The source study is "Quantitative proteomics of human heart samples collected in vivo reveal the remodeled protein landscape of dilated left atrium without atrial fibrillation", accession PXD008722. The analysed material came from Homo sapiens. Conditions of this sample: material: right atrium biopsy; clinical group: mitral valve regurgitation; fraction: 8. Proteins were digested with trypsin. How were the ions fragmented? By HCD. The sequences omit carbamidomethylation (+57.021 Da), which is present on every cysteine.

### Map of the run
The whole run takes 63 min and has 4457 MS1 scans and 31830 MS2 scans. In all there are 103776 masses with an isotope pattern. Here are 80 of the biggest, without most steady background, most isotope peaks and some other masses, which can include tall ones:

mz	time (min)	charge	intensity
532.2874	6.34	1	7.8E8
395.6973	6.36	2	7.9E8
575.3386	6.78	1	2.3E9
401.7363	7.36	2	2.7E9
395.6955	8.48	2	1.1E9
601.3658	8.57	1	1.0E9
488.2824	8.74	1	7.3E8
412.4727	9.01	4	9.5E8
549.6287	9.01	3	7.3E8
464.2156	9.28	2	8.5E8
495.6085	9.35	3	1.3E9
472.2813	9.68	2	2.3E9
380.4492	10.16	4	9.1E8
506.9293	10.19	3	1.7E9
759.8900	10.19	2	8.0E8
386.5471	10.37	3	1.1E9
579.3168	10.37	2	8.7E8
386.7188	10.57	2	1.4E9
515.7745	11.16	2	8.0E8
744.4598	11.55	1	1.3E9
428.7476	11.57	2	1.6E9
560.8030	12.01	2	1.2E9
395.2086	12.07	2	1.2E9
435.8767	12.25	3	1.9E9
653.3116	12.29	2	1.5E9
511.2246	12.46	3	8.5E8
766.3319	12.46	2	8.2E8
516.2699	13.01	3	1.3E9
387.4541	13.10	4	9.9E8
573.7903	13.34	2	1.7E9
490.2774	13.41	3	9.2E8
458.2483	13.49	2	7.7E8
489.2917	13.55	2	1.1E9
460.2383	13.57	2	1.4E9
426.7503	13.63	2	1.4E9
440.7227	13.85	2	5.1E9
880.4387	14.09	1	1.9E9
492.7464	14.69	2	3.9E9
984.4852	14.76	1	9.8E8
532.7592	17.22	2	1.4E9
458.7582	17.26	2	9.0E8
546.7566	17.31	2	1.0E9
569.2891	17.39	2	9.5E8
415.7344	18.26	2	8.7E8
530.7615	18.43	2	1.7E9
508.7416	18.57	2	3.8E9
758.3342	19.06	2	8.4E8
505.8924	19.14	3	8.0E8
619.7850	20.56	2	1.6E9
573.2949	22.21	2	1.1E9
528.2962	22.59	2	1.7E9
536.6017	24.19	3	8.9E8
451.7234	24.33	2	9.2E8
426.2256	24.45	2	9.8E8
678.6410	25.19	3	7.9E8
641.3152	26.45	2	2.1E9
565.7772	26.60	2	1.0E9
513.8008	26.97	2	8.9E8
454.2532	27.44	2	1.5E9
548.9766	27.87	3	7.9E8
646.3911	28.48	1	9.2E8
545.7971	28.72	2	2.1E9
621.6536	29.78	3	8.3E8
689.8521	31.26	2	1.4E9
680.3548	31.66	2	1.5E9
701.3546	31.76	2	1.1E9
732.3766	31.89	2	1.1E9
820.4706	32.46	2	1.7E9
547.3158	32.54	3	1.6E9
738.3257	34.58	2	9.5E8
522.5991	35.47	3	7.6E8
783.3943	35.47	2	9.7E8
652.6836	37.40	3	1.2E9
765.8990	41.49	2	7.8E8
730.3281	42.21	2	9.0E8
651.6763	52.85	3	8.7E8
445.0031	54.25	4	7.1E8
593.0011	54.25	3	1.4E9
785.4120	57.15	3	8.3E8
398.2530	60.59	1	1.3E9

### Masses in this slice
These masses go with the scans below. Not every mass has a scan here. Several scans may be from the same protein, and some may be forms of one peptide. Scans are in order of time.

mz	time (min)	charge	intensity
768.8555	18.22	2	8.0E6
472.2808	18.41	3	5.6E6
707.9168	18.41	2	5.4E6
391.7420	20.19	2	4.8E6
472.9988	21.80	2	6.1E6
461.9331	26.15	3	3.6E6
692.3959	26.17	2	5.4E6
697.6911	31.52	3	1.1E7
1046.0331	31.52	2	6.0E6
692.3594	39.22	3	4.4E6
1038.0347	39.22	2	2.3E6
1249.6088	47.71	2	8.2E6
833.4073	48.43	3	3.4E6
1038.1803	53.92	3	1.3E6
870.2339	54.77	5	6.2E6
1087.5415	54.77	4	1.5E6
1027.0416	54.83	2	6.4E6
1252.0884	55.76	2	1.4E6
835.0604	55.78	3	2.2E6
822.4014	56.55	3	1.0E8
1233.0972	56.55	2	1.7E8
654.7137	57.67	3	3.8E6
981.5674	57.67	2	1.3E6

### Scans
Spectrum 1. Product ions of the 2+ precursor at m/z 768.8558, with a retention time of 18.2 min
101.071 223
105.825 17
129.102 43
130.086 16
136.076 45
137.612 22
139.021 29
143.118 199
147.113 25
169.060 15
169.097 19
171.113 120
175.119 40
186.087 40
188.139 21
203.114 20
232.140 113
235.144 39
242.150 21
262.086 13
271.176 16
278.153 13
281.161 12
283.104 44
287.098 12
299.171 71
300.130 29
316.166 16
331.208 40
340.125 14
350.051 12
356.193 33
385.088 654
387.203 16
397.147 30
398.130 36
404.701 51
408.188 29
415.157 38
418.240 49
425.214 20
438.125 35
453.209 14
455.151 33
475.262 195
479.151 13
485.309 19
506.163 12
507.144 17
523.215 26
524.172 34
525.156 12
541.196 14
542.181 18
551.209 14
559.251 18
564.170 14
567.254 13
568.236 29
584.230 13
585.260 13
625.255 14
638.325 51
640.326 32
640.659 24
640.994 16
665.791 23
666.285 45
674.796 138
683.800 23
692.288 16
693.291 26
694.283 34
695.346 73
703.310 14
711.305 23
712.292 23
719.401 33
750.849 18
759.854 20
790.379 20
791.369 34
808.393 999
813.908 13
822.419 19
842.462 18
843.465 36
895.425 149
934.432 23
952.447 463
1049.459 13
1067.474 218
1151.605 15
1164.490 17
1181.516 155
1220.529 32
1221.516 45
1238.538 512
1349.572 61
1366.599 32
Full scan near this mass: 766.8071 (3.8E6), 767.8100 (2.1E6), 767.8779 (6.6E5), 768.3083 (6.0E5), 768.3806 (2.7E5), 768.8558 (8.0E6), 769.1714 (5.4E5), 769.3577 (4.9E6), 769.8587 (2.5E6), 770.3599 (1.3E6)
Peak assignments: nothing assigned
Best match: unassigned

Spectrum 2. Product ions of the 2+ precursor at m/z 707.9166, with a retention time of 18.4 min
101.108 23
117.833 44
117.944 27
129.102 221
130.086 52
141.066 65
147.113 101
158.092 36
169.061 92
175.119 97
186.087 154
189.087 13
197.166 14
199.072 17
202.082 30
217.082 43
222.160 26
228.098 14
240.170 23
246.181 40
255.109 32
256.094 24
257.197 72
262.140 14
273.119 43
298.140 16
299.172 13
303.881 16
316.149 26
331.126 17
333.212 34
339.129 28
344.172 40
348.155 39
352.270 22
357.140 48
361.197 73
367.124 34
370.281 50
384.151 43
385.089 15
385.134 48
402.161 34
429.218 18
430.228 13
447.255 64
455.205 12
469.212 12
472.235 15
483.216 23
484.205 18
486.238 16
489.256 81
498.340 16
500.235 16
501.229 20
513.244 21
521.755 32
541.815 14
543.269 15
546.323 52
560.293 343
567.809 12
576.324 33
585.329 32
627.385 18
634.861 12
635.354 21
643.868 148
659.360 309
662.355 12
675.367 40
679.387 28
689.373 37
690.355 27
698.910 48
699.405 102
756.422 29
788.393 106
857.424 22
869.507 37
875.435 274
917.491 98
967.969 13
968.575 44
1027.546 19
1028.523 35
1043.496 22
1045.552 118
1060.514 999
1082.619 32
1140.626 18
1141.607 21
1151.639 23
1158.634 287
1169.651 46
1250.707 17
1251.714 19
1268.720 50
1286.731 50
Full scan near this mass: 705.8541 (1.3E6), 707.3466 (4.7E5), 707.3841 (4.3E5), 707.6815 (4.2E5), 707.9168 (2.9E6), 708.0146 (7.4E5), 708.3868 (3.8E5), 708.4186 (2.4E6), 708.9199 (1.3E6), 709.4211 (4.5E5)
Peak assignments:
  147.11 y(1)
  246.18 y(2)
  333.21 y(3)
  447.26 y(4)
  546.32 y(5)
  917.49 y(8)
  1045.55 y(9)
  1158.63 y(10)
  1286.73 y(11)
  643.87 y(11) 2+
  257.20 b(2)
  370.28 b(3)
  498.34 b(4)
  627.39 b(5)
  756.42 b(6)
  869.51 b(7)
  968.58 b(8)
  1082.62 b(9)
  541.82 b(9) 2+
  1169.65 b(10)
  585.33 b(10) 2+
  1268.72 b(11)
  634.86 b(11) 2+
  129.10 y(1)-H2O
  130.09 y(1)-NH3
  430.23 y(4)-NH3
  1027.55 y(9)-H2O
  1028.52 y(9)-NH3
  1140.63 y(10)-H2O
  1141.61 y(10)-NH3
  635.35 y(11)-NH3 2+
  240.17 b(2)-NH3
  352.27 b(3)-H2O
  1151.64 b(10)-H2O
  576.32 b(10)-H2O 2+
  1250.71 b(11)-H2O
  101.11 a(1)
  698.91 p-H2O 2+
  699.41 p-NH3 2+
  500.24 int. LQEE
  1251.71 b(11)-H2O 13C
Best match: KKLQEEIVNSVK, 0.99

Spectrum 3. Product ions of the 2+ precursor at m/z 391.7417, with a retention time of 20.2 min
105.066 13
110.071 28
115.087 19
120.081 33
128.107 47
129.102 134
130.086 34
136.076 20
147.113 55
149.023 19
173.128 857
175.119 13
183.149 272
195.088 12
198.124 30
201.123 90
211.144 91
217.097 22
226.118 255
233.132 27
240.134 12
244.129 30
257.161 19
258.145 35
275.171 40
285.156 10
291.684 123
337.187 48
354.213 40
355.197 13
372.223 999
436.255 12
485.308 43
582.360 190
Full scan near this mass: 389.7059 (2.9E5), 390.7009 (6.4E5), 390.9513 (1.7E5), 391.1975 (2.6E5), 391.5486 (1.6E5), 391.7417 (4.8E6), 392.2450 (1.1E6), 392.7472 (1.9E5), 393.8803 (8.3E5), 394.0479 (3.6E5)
Peak assignments: nothing assigned
Best match: no peptide assigned

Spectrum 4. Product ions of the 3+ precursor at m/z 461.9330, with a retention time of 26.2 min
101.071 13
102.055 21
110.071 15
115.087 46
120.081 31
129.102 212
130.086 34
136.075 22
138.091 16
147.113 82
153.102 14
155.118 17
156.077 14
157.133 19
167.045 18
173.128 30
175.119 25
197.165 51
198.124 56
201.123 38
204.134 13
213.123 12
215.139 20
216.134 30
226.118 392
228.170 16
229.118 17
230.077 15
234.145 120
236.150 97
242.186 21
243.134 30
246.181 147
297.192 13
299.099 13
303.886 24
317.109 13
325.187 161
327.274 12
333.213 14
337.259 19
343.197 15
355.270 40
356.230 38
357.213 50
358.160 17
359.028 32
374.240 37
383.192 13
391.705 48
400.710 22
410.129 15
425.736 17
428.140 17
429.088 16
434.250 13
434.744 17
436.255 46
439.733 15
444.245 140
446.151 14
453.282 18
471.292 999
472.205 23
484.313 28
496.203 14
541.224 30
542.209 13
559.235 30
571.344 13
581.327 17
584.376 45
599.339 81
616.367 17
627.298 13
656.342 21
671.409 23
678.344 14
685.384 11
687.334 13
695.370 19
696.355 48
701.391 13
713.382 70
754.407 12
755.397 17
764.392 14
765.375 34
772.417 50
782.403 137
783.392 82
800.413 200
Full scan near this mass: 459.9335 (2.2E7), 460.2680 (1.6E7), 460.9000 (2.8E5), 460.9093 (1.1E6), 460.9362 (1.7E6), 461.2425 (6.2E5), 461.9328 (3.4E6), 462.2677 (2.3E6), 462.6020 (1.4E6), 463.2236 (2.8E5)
Peak assignments:
  147.11 y(1)
  246.18 y(2)
  374.24 y(3)
  471.29 y(4)
  236.15 y(4) 2+
  584.38 y(5)
  671.41 y(6)
  242.19 b(2)
  355.27 b(3)
  484.31 b(4)
  599.34 b(5)
  713.38 b(6)
  800.41 b(7)
  400.71 b(7) 2+
  129.10 y(1)-H2O
  130.09 y(1)-NH3
  228.17 y(2)-H2O
  356.23 y(3)-H2O
  357.21 y(3)-NH3
  453.28 y(4)-H2O
  337.26 b(3)-H2O
  234.15 b(4)-NH3 2+
  581.33 b(5)-H2O
  695.37 b(6)-H2O
  696.36 b(6)-NH3
  782.40 b(7)-H2O
  783.39 b(7)-NH3
  391.71 b(7)-H2O 2+
  327.27 a(3)
  571.34 a(5)
  685.38 a(6)
  772.42 a(7)
  173.13 int. SI-CO
  198.12 int. PQ-CO
  201.12 int. SI
  215.14 int. LE-CO
  226.12 int. PQ
  230.08 int. DN
  243.13 int. LE
  299.10 int. DNS-H2O
  317.11 int. DNS
  325.19 int. PQV
  358.16 int. LED
  446.15 int. EDNS
  472.21 int. LEDN
  101.07 imm(Q)
  102.06 imm(E)
Best match: KILEDNSIPQVK, 0.99

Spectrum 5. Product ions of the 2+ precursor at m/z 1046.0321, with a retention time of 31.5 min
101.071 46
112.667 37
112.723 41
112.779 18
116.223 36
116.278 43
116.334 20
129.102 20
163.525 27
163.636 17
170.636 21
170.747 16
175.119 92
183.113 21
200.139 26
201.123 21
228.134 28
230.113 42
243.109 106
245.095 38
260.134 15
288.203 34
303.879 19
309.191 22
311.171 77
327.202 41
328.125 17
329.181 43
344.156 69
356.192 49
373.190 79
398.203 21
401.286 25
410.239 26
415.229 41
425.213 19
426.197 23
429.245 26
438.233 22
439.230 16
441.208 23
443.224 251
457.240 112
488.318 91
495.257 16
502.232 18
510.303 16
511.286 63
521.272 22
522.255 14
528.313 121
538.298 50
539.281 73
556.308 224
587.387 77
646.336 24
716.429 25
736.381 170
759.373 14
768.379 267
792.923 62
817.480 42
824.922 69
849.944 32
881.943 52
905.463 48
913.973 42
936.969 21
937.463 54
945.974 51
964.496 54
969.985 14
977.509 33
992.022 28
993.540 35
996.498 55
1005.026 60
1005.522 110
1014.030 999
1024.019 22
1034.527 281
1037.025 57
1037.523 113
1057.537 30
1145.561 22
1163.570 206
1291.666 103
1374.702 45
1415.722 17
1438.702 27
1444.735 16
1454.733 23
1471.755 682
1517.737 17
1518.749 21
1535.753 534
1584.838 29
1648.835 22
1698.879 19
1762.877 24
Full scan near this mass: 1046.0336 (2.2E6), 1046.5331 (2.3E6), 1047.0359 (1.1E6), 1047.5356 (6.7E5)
Peak assignments:
  175.12 y(1)
  288.20 y(2)
  401.29 y(3)
  488.32 y(4)
  587.39 y(5)
  716.43 y(6)
  817.48 y(7)
  977.51 y(8)
  1034.53 y(9)
  1163.57 y(10)
  1291.67 y(11)
  646.34 y(11) 2+
  1438.70 y(12)
  1535.75 y(13)
  768.38 y(13) 2+
  1648.84 y(14)
  824.92 y(14) 2+
  1762.88 y(15)
  881.94 y(15) 2+
  945.97 y(16) 2+
  996.50 y(17) 2+
  201.12 b(2)
  329.18 b(3)
  443.22 b(4)
  556.31 b(5)
  1057.54 b(9)
  1145.56 y(10)-H2O
  1374.70 y(12)-CH4SO
  1471.76 y(13)-CH4SO
  1517.74 y(13)-H2O
  736.38 y(13)-CH4SO 2+
  759.37 y(13)-H2O 2+
  1584.84 y(14)-CH4SO
  792.92 y(14)-CH4SO 2+
  1698.88 y(15)-CH4SO
  849.94 y(15)-CH4SO 2+
  913.97 y(16)-CH4SO 2+
  936.97 y(16)-H2O 2+
  937.46 y(16)-NH3 2+
  964.50 y(17)-CH4SO 2+
  183.11 b(2)-H2O
  311.17 b(3)-H2O
  425.21 b(4)-H2O
  426.20 b(4)-NH3
  538.30 b(5)-H2O
  539.28 b(5)-NH3
  993.54 b(9)-CH4SO
  415.23 a(4)
  528.31 a(5)
  1014.03 p-CH4SO 2+
  1037.03 p-H2O 2+
  1037.52 p-NH3 2+
  200.14 int. NL-CO
  228.13 int. NL
  230.11 int. TQ
  243.11 int. QN
  245.10 int. PM(+15.99)
  344.16 int. TQN
  356.19 int. QNL
  373.19 int. PM(+15.99)K
  457.24 int. TQNL
  502.23 int. PM(+15.99)KE
  101.07 imm(Q)
  1518.75 y(13)-H2O 13C
Best match: VTQNLPM(+15.99)KEGCTEVSLLR, 0.99

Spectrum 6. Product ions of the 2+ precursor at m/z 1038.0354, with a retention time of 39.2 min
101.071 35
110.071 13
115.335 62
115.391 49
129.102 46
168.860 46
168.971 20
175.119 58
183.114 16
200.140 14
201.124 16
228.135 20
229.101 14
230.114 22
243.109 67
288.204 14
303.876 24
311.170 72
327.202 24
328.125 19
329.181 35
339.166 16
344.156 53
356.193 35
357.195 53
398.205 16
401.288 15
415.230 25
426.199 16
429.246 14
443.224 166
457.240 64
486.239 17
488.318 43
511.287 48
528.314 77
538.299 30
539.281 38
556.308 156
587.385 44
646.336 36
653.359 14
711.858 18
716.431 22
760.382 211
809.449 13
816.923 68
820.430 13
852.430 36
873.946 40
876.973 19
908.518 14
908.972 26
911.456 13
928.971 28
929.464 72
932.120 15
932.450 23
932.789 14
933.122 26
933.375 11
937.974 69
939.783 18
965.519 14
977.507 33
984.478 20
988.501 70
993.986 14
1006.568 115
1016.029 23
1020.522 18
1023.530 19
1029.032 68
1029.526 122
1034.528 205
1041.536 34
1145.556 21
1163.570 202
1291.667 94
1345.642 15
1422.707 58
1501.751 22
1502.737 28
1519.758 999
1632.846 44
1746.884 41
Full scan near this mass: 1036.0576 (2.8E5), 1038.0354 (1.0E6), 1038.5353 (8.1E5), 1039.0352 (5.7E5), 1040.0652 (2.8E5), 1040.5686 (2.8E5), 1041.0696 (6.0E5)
Relative to scan 5, the neutral mass is about 15.99 Da lighter. Shared peaks include that scan's y(4), y(5), y(6), y(8), y(9), y(10), y(11) and y(11) 2+. Shifted by that mass, divided by the ion's charge: that scan's b(9) to 1041.54, y(12) to 1422.71, y(13) to 1519.76, y(13) 2+ to 760.38, y(14) to 1632.85.
Peak assignments:
  175.12 y(1)
  288.20 y(2)
  401.29 y(3)
  488.32 y(4)
  587.39 y(5)
  716.43 y(6)
  977.51 y(8)
  1034.53 y(9)
  1163.57 y(10)
  1291.67 y(11)
  646.34 y(11) 2+
  1422.71 y(12)
  711.86 y(12) 2+
  1519.76 y(13)
  760.38 y(13) 2+
  1632.85 y(14)
  816.92 y(14) 2+
  1746.88 y(15)
  873.95 y(15) 2+
  937.97 y(16) 2+
  988.50 y(17) 2+
  201.12 b(2)
  329.18 b(3)
  443.22 b(4)
  556.31 b(5)
  653.36 b(6)
  1041.54 b(9)
  1145.56 y(10)-H2O
  1501.75 y(13)-H2O
  1502.74 y(13)-NH3
  928.97 y(16)-H2O 2+
  929.46 y(16)-NH3 2+
  183.11 b(2)-H2O
  311.17 b(3)-H2O
  426.20 b(4)-NH3
  538.30 b(5)-H2O
  539.28 b(5)-NH3
  1023.53 b(9)-H2O
  415.23 a(4)
  528.31 a(5)
  1029.03 p-H2O 2+
  1029.53 p-NH3 2+
  200.14 int. NL-CO
  228.14 int. NL
  229.10 int. PM
  230.11 int. TQ
  243.11 int. QN
  344.16 int. TQN
  356.19 int. QNL
  357.20 int. PMK
  457.24 int. TQNL
  486.24 int. PMKE
  101.07 imm(Q)
Best match: VTQNLPMKEGCTEVSLLR, 0.99

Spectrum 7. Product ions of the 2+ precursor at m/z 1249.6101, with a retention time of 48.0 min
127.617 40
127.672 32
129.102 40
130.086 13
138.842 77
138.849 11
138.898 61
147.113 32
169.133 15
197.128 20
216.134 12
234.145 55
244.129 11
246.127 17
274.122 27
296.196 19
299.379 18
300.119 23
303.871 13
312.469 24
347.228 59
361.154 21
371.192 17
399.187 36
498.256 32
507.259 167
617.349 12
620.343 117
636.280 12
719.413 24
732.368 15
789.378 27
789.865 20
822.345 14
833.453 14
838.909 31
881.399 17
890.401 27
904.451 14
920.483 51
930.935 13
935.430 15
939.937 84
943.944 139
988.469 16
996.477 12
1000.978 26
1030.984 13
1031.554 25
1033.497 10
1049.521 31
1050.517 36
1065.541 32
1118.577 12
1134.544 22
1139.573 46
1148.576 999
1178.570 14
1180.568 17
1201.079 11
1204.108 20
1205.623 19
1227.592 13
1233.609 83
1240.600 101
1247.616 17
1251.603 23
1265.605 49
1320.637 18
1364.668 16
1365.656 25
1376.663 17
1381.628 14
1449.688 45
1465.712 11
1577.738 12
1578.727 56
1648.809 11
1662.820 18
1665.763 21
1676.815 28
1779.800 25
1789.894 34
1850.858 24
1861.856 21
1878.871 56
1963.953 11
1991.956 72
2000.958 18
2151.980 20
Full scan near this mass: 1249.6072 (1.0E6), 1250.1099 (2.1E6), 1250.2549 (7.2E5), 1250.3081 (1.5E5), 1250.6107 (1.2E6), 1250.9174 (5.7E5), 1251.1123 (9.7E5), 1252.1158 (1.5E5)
Peak assignments:
  147.11 y(1)
  234.15 y(2)
  347.23 y(3)
  507.26 y(4)
  620.34 y(5)
  719.41 y(6)
  833.45 y(7)
  920.48 y(8)
  1049.52 y(9)
  1178.57 y(10)
  1265.61 y(11)
  1364.67 y(12)
  1465.71 y(13)
  2000.96 y(17)
  1000.98 y(17) 2+
  1050.52 y(18) 2+
  1148.58 y(20) 2+
  300.12 b(3)
  399.19 b(4)
  498.26 b(5)
  904.45 b(8)
  1033.50 b(9)
  1134.54 b(10)
  1233.61 b(11)
  1320.64 b(12)
  1449.69 b(13)
  1578.73 b(14)
  789.87 b(14) 2+
  1665.76 b(15)
  1779.80 b(16)
  890.40 b(16) 2+
  1878.87 b(17)
  939.94 b(17) 2+
  1991.96 b(18)
  996.48 b(18) 2+
  2151.98 b(19)
  129.10 y(1)-H2O
  130.09 y(1)-NH3
  216.13 y(2)-H2O
  1577.74 y(14)-NH3
  789.38 y(14)-NH3 2+
  1139.57 y(20)-H2O 2+
  881.40 b(16)-H2O 2+
  1861.86 b(17)-NH3
  930.94 b(17)-H2O 2+
  371.19 a(4)
  1963.95 a(18)
  1240.60 p-H2O 2+
  169.13 int. PV-CO
  197.13 int. PV
  246.13 int. LC-CO
  274.12 int. LC
  296.20 int. PVV
  361.15 int. CLS
Best match: SDPVVSYRETVSEESNVLCLSK, 0.99

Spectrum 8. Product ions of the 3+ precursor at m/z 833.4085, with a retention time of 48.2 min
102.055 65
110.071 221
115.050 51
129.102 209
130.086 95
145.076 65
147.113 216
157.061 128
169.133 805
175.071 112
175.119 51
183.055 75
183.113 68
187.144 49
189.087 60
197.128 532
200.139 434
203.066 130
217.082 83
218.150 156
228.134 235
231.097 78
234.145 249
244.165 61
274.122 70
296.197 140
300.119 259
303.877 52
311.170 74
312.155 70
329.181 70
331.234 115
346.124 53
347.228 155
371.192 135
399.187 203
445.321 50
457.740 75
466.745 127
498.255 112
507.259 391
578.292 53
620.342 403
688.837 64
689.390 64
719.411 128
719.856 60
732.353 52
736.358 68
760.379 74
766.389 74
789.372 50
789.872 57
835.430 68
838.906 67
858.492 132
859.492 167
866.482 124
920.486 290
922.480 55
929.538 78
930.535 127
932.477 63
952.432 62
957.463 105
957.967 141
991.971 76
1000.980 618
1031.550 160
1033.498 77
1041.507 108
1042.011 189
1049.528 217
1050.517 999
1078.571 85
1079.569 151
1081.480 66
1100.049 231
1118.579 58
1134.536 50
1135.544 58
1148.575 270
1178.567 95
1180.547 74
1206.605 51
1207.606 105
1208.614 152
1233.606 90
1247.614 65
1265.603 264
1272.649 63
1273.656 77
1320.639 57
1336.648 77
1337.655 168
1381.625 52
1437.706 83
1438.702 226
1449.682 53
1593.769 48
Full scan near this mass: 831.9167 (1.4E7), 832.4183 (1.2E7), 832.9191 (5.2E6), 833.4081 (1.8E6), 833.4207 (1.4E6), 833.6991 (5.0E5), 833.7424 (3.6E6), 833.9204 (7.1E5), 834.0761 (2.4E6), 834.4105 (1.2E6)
Same neutral mass as scan 7, at another charge and at about the same time. Shared peaks include scan 7's y(6), y(8), y(9), y(10), y(11), y(17) 2+, y(18) 2+ and y(20) 2+.
Peak assignments:
  147.11 y(1)
  234.15 y(2)
  347.23 y(3)
  507.26 y(4)
  620.34 y(5)
  719.41 y(6)
  920.49 y(8)
  1049.53 y(9)
  1178.57 y(10)
  1265.60 y(11)
  957.46 y(16) 2+
  1000.98 y(17) 2+
  1050.52 y(18) 2+
  1100.05 y(19) 2+
  1148.58 y(20) 2+
  203.07 b(2)
  300.12 b(3)
  399.19 b(4)
  498.26 b(5)
  1033.50 b(9)
  1134.54 b(10)
  1233.61 b(11)
  1320.64 b(12)
  1449.68 b(13)
  789.87 b(14) 2+
  129.10 y(1)-H2O
  130.09 y(1)-NH3
  789.37 y(14)-NH3 2+
  991.97 y(17)-H2O 2+
  1041.51 y(18)-H2O 2+
  1042.01 y(18)-NH3 2+
  175.07 a(2)
  371.19 a(4)
  169.13 int. PV-CO
  189.09 int. SE-CO
  197.13 int. PV
  217.08 int. SE
  231.10 int. ET
  274.12 int. LC
  296.20 int. PVV
  312.16 int. DPV
  346.12 int. SEE
  102.06 imm(E)
  957.97 y(16) 2+ 13C
  1135.54 b(10) 13C
Best match: SDPVVSYRETVSEESNVLCLSK, 0.99

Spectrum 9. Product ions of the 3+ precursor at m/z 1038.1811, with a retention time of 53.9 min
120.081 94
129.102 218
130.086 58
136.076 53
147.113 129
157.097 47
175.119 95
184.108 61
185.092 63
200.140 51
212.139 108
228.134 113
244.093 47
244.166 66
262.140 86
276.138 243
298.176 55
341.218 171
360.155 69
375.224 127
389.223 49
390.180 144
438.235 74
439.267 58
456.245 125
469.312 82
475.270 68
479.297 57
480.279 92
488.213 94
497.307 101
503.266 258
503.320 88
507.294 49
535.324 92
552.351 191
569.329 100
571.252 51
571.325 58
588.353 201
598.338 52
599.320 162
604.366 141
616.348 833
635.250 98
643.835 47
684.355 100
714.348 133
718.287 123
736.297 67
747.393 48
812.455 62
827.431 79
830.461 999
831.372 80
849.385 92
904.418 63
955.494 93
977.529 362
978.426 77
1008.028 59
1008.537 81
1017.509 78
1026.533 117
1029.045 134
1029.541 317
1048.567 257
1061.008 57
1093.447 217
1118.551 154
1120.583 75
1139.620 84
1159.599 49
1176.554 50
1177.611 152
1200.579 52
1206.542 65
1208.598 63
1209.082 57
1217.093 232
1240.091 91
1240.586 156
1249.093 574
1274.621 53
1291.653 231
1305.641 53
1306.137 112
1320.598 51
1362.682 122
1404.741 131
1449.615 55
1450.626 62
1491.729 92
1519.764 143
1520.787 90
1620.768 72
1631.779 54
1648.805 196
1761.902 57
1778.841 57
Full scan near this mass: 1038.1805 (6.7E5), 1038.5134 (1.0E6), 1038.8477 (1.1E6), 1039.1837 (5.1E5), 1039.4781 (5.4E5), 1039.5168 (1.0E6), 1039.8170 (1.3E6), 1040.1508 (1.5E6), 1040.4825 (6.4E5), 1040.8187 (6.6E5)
Peak assignments:
  147.11 y(1)
  262.14 y(2)
  375.22 y(3)
  503.32 y(4)
  604.37 y(5)
  830.46 y(7)
  977.53 y(8)
  1048.57 y(9)
  1177.61 y(10)
  1291.65 y(11)
  1404.74 y(12)
  1519.76 y(13)
  1648.81 y(14)
  1761.90 y(15)
  1249.09 y(21) 2+
  1305.64 y(22) 2+
  276.14 b(2)
  390.18 b(3)
  503.27 b(4)
  616.35 b(5)
  129.10 y(1)-H2O
  130.09 y(1)-NH3
  812.46 y(7)-H2O
  1159.60 y(10)-H2O
  1274.62 y(11)-NH3
  1631.78 y(14)-NH3
  1061.01 y(18)-NH3 2+
  1217.09 y(21)-CH4SO 2+
  1240.09 y(21)-H2O 2+
  1240.59 y(21)-NH3 2+
  212.14 b(2)-CH4SO
  439.27 b(4)-CH4SO
  552.35 b(5)-CH4SO
  598.34 b(5)-H2O
  599.32 b(5)-NH3
  475.27 a(4)
  588.35 a(5)
  200.14 int. NL-CO
  228.13 int. NL
  244.09 int. DQ
  341.22 int. NLI
  360.16 int. PFD
  456.25 int. PETK
  469.31 int. KNLI
  488.21 int. PFDQ
  569.33 int. PETKL
  635.25 int. PFDQM(+15.99)
  684.36 int. PETKLD
  736.30 int. PFDQM(+15.99)T
  120.08 imm(F)
  1306.14 y(22) 2+ 13C
Best match: M(+15.99)KNLIPFDQM(+15.99)TIEDLNEAFPETKLDK, 0.99

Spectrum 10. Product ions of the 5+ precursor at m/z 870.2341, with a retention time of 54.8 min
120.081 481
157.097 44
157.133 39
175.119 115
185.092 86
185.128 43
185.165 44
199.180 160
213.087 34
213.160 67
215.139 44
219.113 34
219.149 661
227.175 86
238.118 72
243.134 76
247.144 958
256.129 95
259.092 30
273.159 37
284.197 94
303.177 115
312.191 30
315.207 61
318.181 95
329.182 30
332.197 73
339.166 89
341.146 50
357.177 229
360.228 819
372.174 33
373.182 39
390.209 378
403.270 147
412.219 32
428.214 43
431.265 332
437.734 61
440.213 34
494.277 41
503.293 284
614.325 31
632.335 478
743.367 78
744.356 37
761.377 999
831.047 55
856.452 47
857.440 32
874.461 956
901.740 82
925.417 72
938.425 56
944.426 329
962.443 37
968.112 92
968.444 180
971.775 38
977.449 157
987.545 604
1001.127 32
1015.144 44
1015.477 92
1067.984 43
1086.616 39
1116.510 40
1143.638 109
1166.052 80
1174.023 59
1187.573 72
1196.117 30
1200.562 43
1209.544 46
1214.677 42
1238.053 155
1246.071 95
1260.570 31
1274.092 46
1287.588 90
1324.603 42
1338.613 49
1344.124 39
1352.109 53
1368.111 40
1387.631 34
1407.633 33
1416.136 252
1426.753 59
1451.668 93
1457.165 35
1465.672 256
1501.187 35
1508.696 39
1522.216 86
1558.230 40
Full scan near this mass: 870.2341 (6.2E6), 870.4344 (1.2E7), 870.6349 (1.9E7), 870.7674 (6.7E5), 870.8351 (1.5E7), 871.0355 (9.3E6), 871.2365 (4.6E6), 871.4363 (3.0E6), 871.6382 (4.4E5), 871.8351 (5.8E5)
Peak assignments:
  175.12 y(1)
  303.18 y(2)
  390.21 y(3)
  503.29 y(4)
  632.34 y(5)
  761.38 y(6)
  874.46 y(7)
  437.73 y(7) 2+
  987.55 y(8)
  494.28 y(8) 2+
  1086.62 y(9)
  1143.64 y(10)
  1214.68 y(11)
  1426.75 y(13)
  1187.57 y(31) 3+
  247.14 b(2)
  360.23 b(3)
  431.27 b(4)
  373.18 y(3)-NH3
  614.33 y(5)-H2O
  743.37 y(6)-H2O
  744.36 y(6)-NH3
  856.45 y(7)-H2O
  857.44 y(7)-NH3
  1558.23 b(28)-H2O 2+
  219.15 a(2)
  403.27 a(4)
  157.10 int. GV
  157.13 int. LA-CO
  185.09 int. PS
  185.13 int. LA
  185.17 int. VL-CO
  199.18 int. II-CO
  213.09 int. PD
  213.16 int. VL
  215.14 int. IE-CO
  219.11 int. AF
  227.18 int. II
  238.12 int. APS-H2O
  243.13 int. IE
  256.13 int. APS
  259.09 int. EE
  284.20 int. VLA
  329.18 int. LSQ
  332.20 int. AFI
  341.15 int. PDAG
  357.18 int. PSAT
  372.17 int. IEE
  440.21 int. PDAGV
  120.08 imm(F)
Best match: FVLAPSATPAEAFIQHDETRDHVEVCPDAGVIIEELSQR, 0.90

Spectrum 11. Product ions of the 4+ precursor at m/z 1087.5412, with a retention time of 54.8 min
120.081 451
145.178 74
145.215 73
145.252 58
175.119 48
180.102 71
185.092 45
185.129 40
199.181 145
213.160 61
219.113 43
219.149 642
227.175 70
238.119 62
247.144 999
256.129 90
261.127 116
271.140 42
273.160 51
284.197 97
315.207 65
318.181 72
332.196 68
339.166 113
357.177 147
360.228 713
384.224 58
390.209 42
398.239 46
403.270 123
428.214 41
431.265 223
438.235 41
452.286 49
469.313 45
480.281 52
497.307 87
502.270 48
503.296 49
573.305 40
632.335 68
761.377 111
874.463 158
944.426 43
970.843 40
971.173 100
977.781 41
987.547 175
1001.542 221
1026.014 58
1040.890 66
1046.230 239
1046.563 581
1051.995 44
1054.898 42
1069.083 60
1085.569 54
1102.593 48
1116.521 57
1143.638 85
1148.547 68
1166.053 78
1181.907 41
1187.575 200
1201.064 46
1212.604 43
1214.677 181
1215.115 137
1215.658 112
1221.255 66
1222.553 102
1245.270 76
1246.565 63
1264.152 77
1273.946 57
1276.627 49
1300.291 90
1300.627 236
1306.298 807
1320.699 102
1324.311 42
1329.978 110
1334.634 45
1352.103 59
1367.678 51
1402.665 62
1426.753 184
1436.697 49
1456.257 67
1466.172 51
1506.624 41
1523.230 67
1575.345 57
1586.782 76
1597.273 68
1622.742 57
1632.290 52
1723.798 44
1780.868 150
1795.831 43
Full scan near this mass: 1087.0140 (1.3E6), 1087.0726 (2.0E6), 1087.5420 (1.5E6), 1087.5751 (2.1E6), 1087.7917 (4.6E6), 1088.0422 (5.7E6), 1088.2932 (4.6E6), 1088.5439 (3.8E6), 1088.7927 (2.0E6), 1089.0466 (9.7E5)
The same neutral mass as scan 10, at another charge and at about the same time. Recurring here: that scan's y(5), y(6), y(7), y(8), y(10), y(11), y(13) and y(31) 3+.
Peak assignments:
  175.12 y(1)
  390.21 y(3)
  503.30 y(4)
  632.34 y(5)
  761.38 y(6)
  874.46 y(7)
  987.55 y(8)
  1143.64 y(10)
  1214.68 y(11)
  1426.75 y(13)
  1586.78 y(14)
  1026.01 y(18) 2+
  1276.63 y(22) 2+
  1402.67 y(24) 2+
  1523.23 y(26) 2+
  1632.29 y(28) 2+
  1780.87 y(31) 2+
  1187.58 y(31) 3+
  1221.26 y(32) 3+
  1273.95 y(34) 3+
  1306.30 y(35) 3+
  1329.98 y(36) 3+
  1367.68 y(37) 3+
  247.14 b(2)
  360.23 b(3)
  431.27 b(4)
  1622.74 b(30)-NH3 2+
  219.15 a(2)
  403.27 a(4)
  185.09 int. PS
  185.13 int. LA
  199.18 int. II-CO
  213.16 int. VL
  219.11 int. AF
  227.18 int. II
  238.12 int. APS-H2O
  256.13 int. APS
  284.20 int. VLA
  332.20 int. AFI
  357.18 int. PSAT
  120.08 imm(F)
Best match: FVLAPSATPAEAFIQHDETRDHVEVCPDAGVIIEELSQR, 0.99

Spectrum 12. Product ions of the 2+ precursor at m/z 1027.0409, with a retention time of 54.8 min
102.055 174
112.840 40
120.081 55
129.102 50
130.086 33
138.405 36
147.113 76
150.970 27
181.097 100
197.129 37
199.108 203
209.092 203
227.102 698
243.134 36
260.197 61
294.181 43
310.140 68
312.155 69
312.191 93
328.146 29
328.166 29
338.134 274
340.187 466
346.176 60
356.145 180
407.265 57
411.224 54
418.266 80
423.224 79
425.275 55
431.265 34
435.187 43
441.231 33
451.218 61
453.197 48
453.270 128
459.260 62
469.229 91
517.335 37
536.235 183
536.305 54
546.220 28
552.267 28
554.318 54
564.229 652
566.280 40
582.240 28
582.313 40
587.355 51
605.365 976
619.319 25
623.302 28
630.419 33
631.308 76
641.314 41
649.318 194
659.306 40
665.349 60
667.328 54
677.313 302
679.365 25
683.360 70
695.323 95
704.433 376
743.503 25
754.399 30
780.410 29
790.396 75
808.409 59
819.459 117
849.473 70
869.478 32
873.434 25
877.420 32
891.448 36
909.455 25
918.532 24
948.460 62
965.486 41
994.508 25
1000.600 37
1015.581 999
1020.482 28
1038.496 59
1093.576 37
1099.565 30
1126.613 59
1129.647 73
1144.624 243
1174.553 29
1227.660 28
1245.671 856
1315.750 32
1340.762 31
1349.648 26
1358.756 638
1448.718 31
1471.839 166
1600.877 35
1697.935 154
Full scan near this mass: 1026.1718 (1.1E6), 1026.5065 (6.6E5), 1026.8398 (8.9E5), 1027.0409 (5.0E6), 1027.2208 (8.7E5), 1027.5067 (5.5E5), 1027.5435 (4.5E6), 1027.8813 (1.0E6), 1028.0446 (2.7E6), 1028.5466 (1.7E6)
Peak assignments:
  147.11 y(1)
  260.20 y(2)
  407.27 y(3)
  605.37 y(5)
  704.43 y(6)
  819.46 y(7)
  918.53 y(8)
  1015.58 y(9)
  1144.62 y(10)
  1245.67 y(11)
  1358.76 y(12)
  1471.84 y(13)
  1600.88 y(14)
  1697.94 y(15)
  849.47 y(15) 2+
  227.10 b(2)
  356.15 b(3)
  453.20 b(4)
  582.24 b(5)
  695.32 b(6)
  808.41 b(7)
  909.46 b(8)
  1038.50 b(9)
  1349.65 b(12)
  1448.72 b(13)
  129.10 y(1)-H2O
  130.09 y(1)-NH3
  587.36 y(5)-H2O
  1126.61 y(10)-H2O
  1227.66 y(11)-H2O
  209.09 b(2)-H2O
  338.13 b(3)-H2O
  435.19 b(4)-H2O
  564.23 b(5)-H2O
  677.31 b(6)-H2O
  790.40 b(7)-H2O
  891.45 b(8)-H2O
  1020.48 b(9)-H2O
  102.06 a(1)
  199.11 a(2)
  667.33 a(6)
  780.41 a(7)
  197.13 int. PV
  243.13 int. EI
  312.16 int. PVD
  328.17 int. PTF-H2O
  340.19 int. PEI
  346.18 int. PTF
  411.22 int. PVDV
  441.23 int. ITEP
  453.27 int. PEII
  459.26 int. PTFL
  469.23 int. EPEI
  554.32 int. PEIIT
  566.28 int. PEPEI
  679.37 int. PEPEII
  683.36 int. PEIITE
  120.08 imm(F)
Best match: EPEPEIITEPVDVPTFLK, 0.99
Probable second peptide in the scan: QFAPIHAEAPEFM(+15.99)EM(+15.99)SVEQEILVTGIK, 3+, precursor 1026.17. Ions: y(4) 418.27, y(5) 517.34, y(6) 630.42, y(7) 743.50, b(9) 965.49, y(9) 1000.60, y(10) 1129.65, y(12) 1315.75

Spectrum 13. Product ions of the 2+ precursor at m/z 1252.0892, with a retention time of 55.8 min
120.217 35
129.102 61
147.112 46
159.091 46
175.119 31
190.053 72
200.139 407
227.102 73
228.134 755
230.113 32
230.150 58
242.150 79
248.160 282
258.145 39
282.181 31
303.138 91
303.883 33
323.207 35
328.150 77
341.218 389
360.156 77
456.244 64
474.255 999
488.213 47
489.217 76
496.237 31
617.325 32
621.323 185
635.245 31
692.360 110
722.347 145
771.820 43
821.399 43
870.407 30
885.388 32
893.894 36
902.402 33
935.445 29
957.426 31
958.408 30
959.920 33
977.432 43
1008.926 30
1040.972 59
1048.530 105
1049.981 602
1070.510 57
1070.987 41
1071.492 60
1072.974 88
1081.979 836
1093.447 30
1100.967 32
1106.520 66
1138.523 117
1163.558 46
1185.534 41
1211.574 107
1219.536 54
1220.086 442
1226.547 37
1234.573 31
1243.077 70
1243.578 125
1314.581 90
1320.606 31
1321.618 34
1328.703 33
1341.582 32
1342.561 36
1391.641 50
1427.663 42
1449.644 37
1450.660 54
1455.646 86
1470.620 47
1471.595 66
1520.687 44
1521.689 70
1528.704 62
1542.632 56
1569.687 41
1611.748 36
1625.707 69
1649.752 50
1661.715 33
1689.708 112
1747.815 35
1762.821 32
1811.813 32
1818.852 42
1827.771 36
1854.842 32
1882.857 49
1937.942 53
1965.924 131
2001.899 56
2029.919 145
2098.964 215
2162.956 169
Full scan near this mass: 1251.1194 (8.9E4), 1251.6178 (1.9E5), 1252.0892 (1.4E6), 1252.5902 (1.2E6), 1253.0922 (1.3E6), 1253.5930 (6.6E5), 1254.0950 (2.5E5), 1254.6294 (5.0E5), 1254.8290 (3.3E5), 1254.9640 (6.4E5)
Peak assignments:
  147.11 y(1)
  248.16 y(2)
  474.26 y(4)
  621.32 y(5)
  692.36 y(6)
  821.40 y(7)
  935.45 y(8)
  1048.53 y(9)
  1163.56 y(10)
  1314.58 y(11)
  1427.66 y(12)
  1528.70 y(13)
  902.40 y(15) 2+
  959.92 y(16) 2+
  2162.96 y(18)
  1081.98 y(18) 2+
  1138.52 y(19) 2+
  228.13 b(2)
  341.22 b(3)
  1455.65 b(12)
  1811.81 b(15)
  1882.86 b(16)
  2029.92 b(17)
  129.10 y(1)-H2O
  230.15 y(2)-H2O
  456.24 y(4)-H2O
  1611.75 y(14)-CH4SO
  870.41 y(15)-CH4SO 2+
  893.89 y(15)-NH3 2+
  2001.90 y(17)-CH4SO
  2098.96 y(18)-CH4SO
  1049.98 y(18)-CH4SO 2+
  1072.97 y(18)-H2O 2+
  1106.52 y(19)-CH4SO 2+
  323.21 b(3)-H2O
  1391.64 b(12)-CH4SO
  1747.82 b(15)-CH4SO
  1818.85 b(16)-CH4SO
  1965.92 b(17)-CH4SO
  200.14 a(2)
  1854.84 a(16)
  1220.09 p-CH4SO 2+
  1243.08 p-H2O 2+
  1243.58 p-NH3 2+
  227.10 int. PE
  328.15 int. PET
  360.16 int. PFD
  488.21 int. PFDQ
  635.25 int. PFDQM(+15.99)
Best match: NLIPFDQM(+15.99)TIEDLNEAFPETK and a sodium ion in place of a proton (+21.982 Da), position not fixed by the fragments, 0.90

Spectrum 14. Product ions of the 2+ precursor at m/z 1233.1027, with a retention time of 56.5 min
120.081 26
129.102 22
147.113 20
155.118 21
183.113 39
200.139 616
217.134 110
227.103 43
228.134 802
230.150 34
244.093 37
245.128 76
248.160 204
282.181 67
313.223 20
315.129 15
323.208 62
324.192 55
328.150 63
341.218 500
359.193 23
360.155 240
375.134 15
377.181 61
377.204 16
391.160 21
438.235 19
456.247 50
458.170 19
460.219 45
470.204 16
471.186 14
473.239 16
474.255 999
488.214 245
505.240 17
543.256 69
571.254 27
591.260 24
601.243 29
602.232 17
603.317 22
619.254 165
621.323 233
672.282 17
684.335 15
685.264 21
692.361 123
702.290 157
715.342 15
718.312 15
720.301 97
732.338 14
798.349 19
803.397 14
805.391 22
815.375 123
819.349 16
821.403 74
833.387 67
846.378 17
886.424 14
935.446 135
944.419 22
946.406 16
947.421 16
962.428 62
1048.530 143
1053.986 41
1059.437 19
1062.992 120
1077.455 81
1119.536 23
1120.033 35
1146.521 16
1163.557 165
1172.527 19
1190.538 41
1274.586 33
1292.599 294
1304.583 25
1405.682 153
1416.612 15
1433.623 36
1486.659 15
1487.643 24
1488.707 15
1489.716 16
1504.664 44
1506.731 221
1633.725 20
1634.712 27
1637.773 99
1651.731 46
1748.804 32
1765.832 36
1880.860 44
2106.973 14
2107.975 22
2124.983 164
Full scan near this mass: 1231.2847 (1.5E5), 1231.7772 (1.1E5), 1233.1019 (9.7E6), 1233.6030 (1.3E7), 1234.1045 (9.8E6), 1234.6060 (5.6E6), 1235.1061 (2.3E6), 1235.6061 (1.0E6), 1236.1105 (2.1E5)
Relative to scan 13, the neutral mass is about 37.97 Da lighter. Shared peaks include that scan's y(2), y(4), y(5), y(6), y(7), y(8), y(9) and y(10). Shifted by that mass, divided by the ion's charge: that scan's y(18) to 2124.98, y(18) 2+ to 1062.99, y(19) 2+ to 1119.54.
Peak assignments:
  147.11 y(1)
  248.16 y(2)
  377.20 y(3)
  474.26 y(4)
  621.32 y(5)
  692.36 y(6)
  821.40 y(7)
  935.45 y(8)
  1048.53 y(9)
  1163.56 y(10)
  1292.60 y(11)
  1405.68 y(12)
  1506.73 y(13)
  1637.77 y(14)
  1765.83 y(15)
  1880.86 y(16)
  2124.98 y(18)
  1062.99 y(18) 2+
  1119.54 y(19) 2+
  228.13 b(2)
  341.22 b(3)
  129.10 y(1)-H2O
  230.15 y(2)-H2O
  359.19 y(3)-H2O
  456.25 y(4)-H2O
  603.32 y(5)-H2O
  803.40 y(7)-H2O
  1146.52 y(10)-NH3
  1274.59 y(11)-H2O
  1489.72 y(13)-NH3
  1748.80 y(15)-NH3
  2106.97 y(18)-H2O
  1053.99 y(18)-H2O 2+
  323.21 b(3)-H2O
  324.19 b(3)-NH3
  200.14 a(2)
  313.22 a(3)
  217.13 int. PF-CO
  227.10 int. PE
  244.09 int. DQ
  245.13 int. PF
  315.13 int. NEA
  328.15 int. PET
  360.16 int. PFD
  375.13 int. DQM
  391.16 int. FDQ
  473.24 int. IPFD
  488.21 int. PFDQ
  619.25 int. PFDQM
  720.30 int. PFDQMT
  120.08 imm(F)
  1120.03 y(19) 2+ 13C
  2107.98 y(18)-H2O 13C
Best match: NLIPFDQMTIEDLNEAFPETK, 0.99

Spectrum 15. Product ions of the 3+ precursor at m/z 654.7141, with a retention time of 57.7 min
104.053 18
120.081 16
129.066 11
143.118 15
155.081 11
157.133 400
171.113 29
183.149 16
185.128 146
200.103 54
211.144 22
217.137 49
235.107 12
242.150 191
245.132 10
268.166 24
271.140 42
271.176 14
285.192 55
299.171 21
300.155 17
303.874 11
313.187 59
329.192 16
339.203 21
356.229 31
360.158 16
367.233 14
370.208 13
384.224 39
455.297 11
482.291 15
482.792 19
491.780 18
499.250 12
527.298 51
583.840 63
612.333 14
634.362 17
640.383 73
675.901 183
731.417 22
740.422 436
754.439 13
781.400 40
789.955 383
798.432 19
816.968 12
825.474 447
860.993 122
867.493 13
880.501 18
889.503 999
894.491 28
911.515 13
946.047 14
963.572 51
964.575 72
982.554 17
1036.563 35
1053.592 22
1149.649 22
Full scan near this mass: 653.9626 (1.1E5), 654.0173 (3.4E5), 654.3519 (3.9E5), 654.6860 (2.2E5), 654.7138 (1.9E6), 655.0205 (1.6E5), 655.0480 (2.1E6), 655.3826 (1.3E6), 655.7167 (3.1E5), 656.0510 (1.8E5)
Peak assignments:
  329.19 y(3)
  798.43 y(8)
  911.52 y(9)
  982.55 y(10)
  491.78 y(10) 2+
  1053.59 y(11)
  527.30 y(11) 2+
  583.84 y(12) 2+
  640.38 y(13) 2+
  675.90 y(14) 2+
  740.42 y(15) 2+
  789.96 y(16) 2+
  825.47 y(17) 2+
  860.99 y(18) 2+
  889.50 y(19) 2+
  946.05 y(20) 2+
  185.13 b(2)
  242.15 b(3)
  313.19 b(4)
  384.22 b(5)
  612.33 b(7)
  781.40 y(8)-NH3
  894.49 y(9)-NH3
  1036.56 y(11)-NH3
  1149.65 y(12)-NH3
  731.42 y(15)-H2O 2+
  816.97 y(17)-NH3 2+
  880.50 y(19)-H2O 2+
  157.13 a(2)
  285.19 a(4)
  356.23 a(5)
  129.07 int. GA
  143.12 int. LG-CO
  155.08 int. GP
  171.11 int. LG
  200.10 int. GAA
  299.17 int. GAAV
  300.16 int. AVE
Best match: ALGAAVEALLAALGAANRGPR, 0.99

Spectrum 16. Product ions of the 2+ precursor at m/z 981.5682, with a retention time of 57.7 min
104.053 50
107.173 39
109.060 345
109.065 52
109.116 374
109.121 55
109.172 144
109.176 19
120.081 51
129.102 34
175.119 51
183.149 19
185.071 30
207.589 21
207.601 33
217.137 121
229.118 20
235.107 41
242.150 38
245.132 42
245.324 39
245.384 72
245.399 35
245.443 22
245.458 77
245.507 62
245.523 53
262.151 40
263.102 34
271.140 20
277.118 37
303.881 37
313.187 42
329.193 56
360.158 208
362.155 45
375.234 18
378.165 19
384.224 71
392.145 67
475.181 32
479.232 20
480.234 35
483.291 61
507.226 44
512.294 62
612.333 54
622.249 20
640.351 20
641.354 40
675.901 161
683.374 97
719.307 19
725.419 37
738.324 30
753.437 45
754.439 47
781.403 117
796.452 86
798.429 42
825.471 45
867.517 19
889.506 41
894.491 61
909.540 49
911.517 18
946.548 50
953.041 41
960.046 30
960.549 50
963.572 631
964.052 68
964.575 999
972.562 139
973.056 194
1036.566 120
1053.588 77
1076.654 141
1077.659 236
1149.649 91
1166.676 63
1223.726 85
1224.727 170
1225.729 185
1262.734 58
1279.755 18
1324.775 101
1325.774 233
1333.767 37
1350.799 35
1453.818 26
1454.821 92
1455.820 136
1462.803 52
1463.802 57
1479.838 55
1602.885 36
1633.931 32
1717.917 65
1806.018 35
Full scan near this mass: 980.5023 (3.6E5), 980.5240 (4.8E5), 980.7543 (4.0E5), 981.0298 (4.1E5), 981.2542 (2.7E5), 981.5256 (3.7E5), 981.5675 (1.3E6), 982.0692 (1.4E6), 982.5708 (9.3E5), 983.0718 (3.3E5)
The same neutral mass as scan 15, at another charge and at about the same time. Shared peaks include that scan's b(7), y(3), y(8), y(9), y(11), y(14) 2+, y(17) 2+ and y(19) 2+.
Peak assignments:
  175.12 y(1)
  329.19 y(3)
  798.43 y(8)
  911.52 y(9)
  1053.59 y(11)
  1166.68 y(12)
  1279.76 y(13)
  1350.80 y(14)
  675.90 y(14) 2+
  1479.84 y(15)
  825.47 y(17) 2+
  889.51 y(19) 2+
  242.15 b(3)
  313.19 b(4)
  384.22 b(5)
  483.29 b(6)
  612.33 b(7)
  683.37 b(8)
  796.45 b(9)
  909.54 b(10)
  1633.93 b(18)
  781.40 y(8)-NH3
  894.49 y(9)-NH3
  1036.57 y(11)-NH3
  1149.65 y(12)-NH3
  1262.73 y(13)-NH3
  1333.77 y(14)-NH3
  1462.80 y(15)-NH3
  972.56 p-H2O 2+
  973.06 p-NH3 2+
  1463.80 y(15)-NH3 13C
Best match: ALGAAVEALLAALGAANRGPR, 0.99
Probable second peptide in the scan: MLDFETFLPILQHISR, 2+, precursor 980.53. Ions: b(2) 245.13, y(2) 262.15, b(3) 360.16, y(3) 375.23, b(4) 507.23, y(4) 512.29, y(5) 640.35, y(6) 753.44, y(8) 963.57, y(9) 1076.65, y(10) 1223.73, y(11) 1324.78, y(12) 1453.82

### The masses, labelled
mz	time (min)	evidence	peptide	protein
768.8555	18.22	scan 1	unlabelled	-
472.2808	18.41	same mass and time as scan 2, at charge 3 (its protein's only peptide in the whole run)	KKLQEEIVNSVK	ABCB7 (rests on one peptide)
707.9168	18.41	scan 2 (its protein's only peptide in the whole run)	KKLQEEIVNSVK	ABCB7 (rests on one peptide)
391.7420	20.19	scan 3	unlabelled	-
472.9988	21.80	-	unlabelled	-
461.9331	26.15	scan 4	KILEDNSIPQVK	PDHB
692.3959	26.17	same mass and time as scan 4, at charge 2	KILEDNSIPQVK	PDHB
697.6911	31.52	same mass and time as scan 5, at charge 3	VTQNLPM(+15.99)KEGCTEVSLLR	HNRNPUL2
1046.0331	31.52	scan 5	VTQNLPM(+15.99)KEGCTEVSLLR	HNRNPUL2
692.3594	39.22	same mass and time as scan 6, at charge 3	VTQNLPMKEGCTEVSLLR	HNRNPUL2
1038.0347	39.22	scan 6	VTQNLPMKEGCTEVSLLR	HNRNPUL2
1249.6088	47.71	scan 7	SDPVVSYRETVSEESNVLCLSK	EEF2
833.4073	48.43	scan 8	SDPVVSYRETVSEESNVLCLSK	EEF2
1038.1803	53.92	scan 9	M(+15.99)KNLIPFDQM(+15.99)TIEDLNEAFPETKLDK	ATP5PD
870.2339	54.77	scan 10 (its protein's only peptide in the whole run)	FVLAPSATPAEAFIQHDETRDHVEVCPDAGVIIEELSQR	NDUFAF7 (rests on one peptide)
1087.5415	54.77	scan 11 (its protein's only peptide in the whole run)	FVLAPSATPAEAFIQHDETRDHVEVCPDAGVIIEELSQR	NDUFAF7 (rests on one peptide)
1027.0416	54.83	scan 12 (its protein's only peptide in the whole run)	EPEPEIITEPVDVPTFLK	ANKRD1 (rests on one peptide)
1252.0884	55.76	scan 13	NLIPFDQM(+15.99)TIEDLNEAFPETK and a sodium ion in place of a proton (+21.982 Da), position not fixed by the fragments	ATP5PD
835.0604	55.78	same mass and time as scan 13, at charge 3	NLIPFDQM(+15.99)TIEDLNEAFPETK and a sodium ion in place of a proton (+21.982 Da), position not fixed by the fragments	ATP5PD
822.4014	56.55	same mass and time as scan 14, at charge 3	NLIPFDQMTIEDLNEAFPETK	ATP5PD
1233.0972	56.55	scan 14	NLIPFDQMTIEDLNEAFPETK	ATP5PD
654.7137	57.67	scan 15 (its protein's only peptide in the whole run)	ALGAAVEALLAALGAANRGPR	CTF1 (rests on one peptide)
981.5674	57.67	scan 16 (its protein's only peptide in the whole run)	ALGAAVEALLAALGAANRGPR	CTF1 (rests on one peptide)

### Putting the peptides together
- Scans 9, 13 and 14: 2 peptides of ATP synthase peripheral stalk subunit d, mitochondrial (ATP5PD, O75947). These scans cover residues 122-147 of its 161 residues.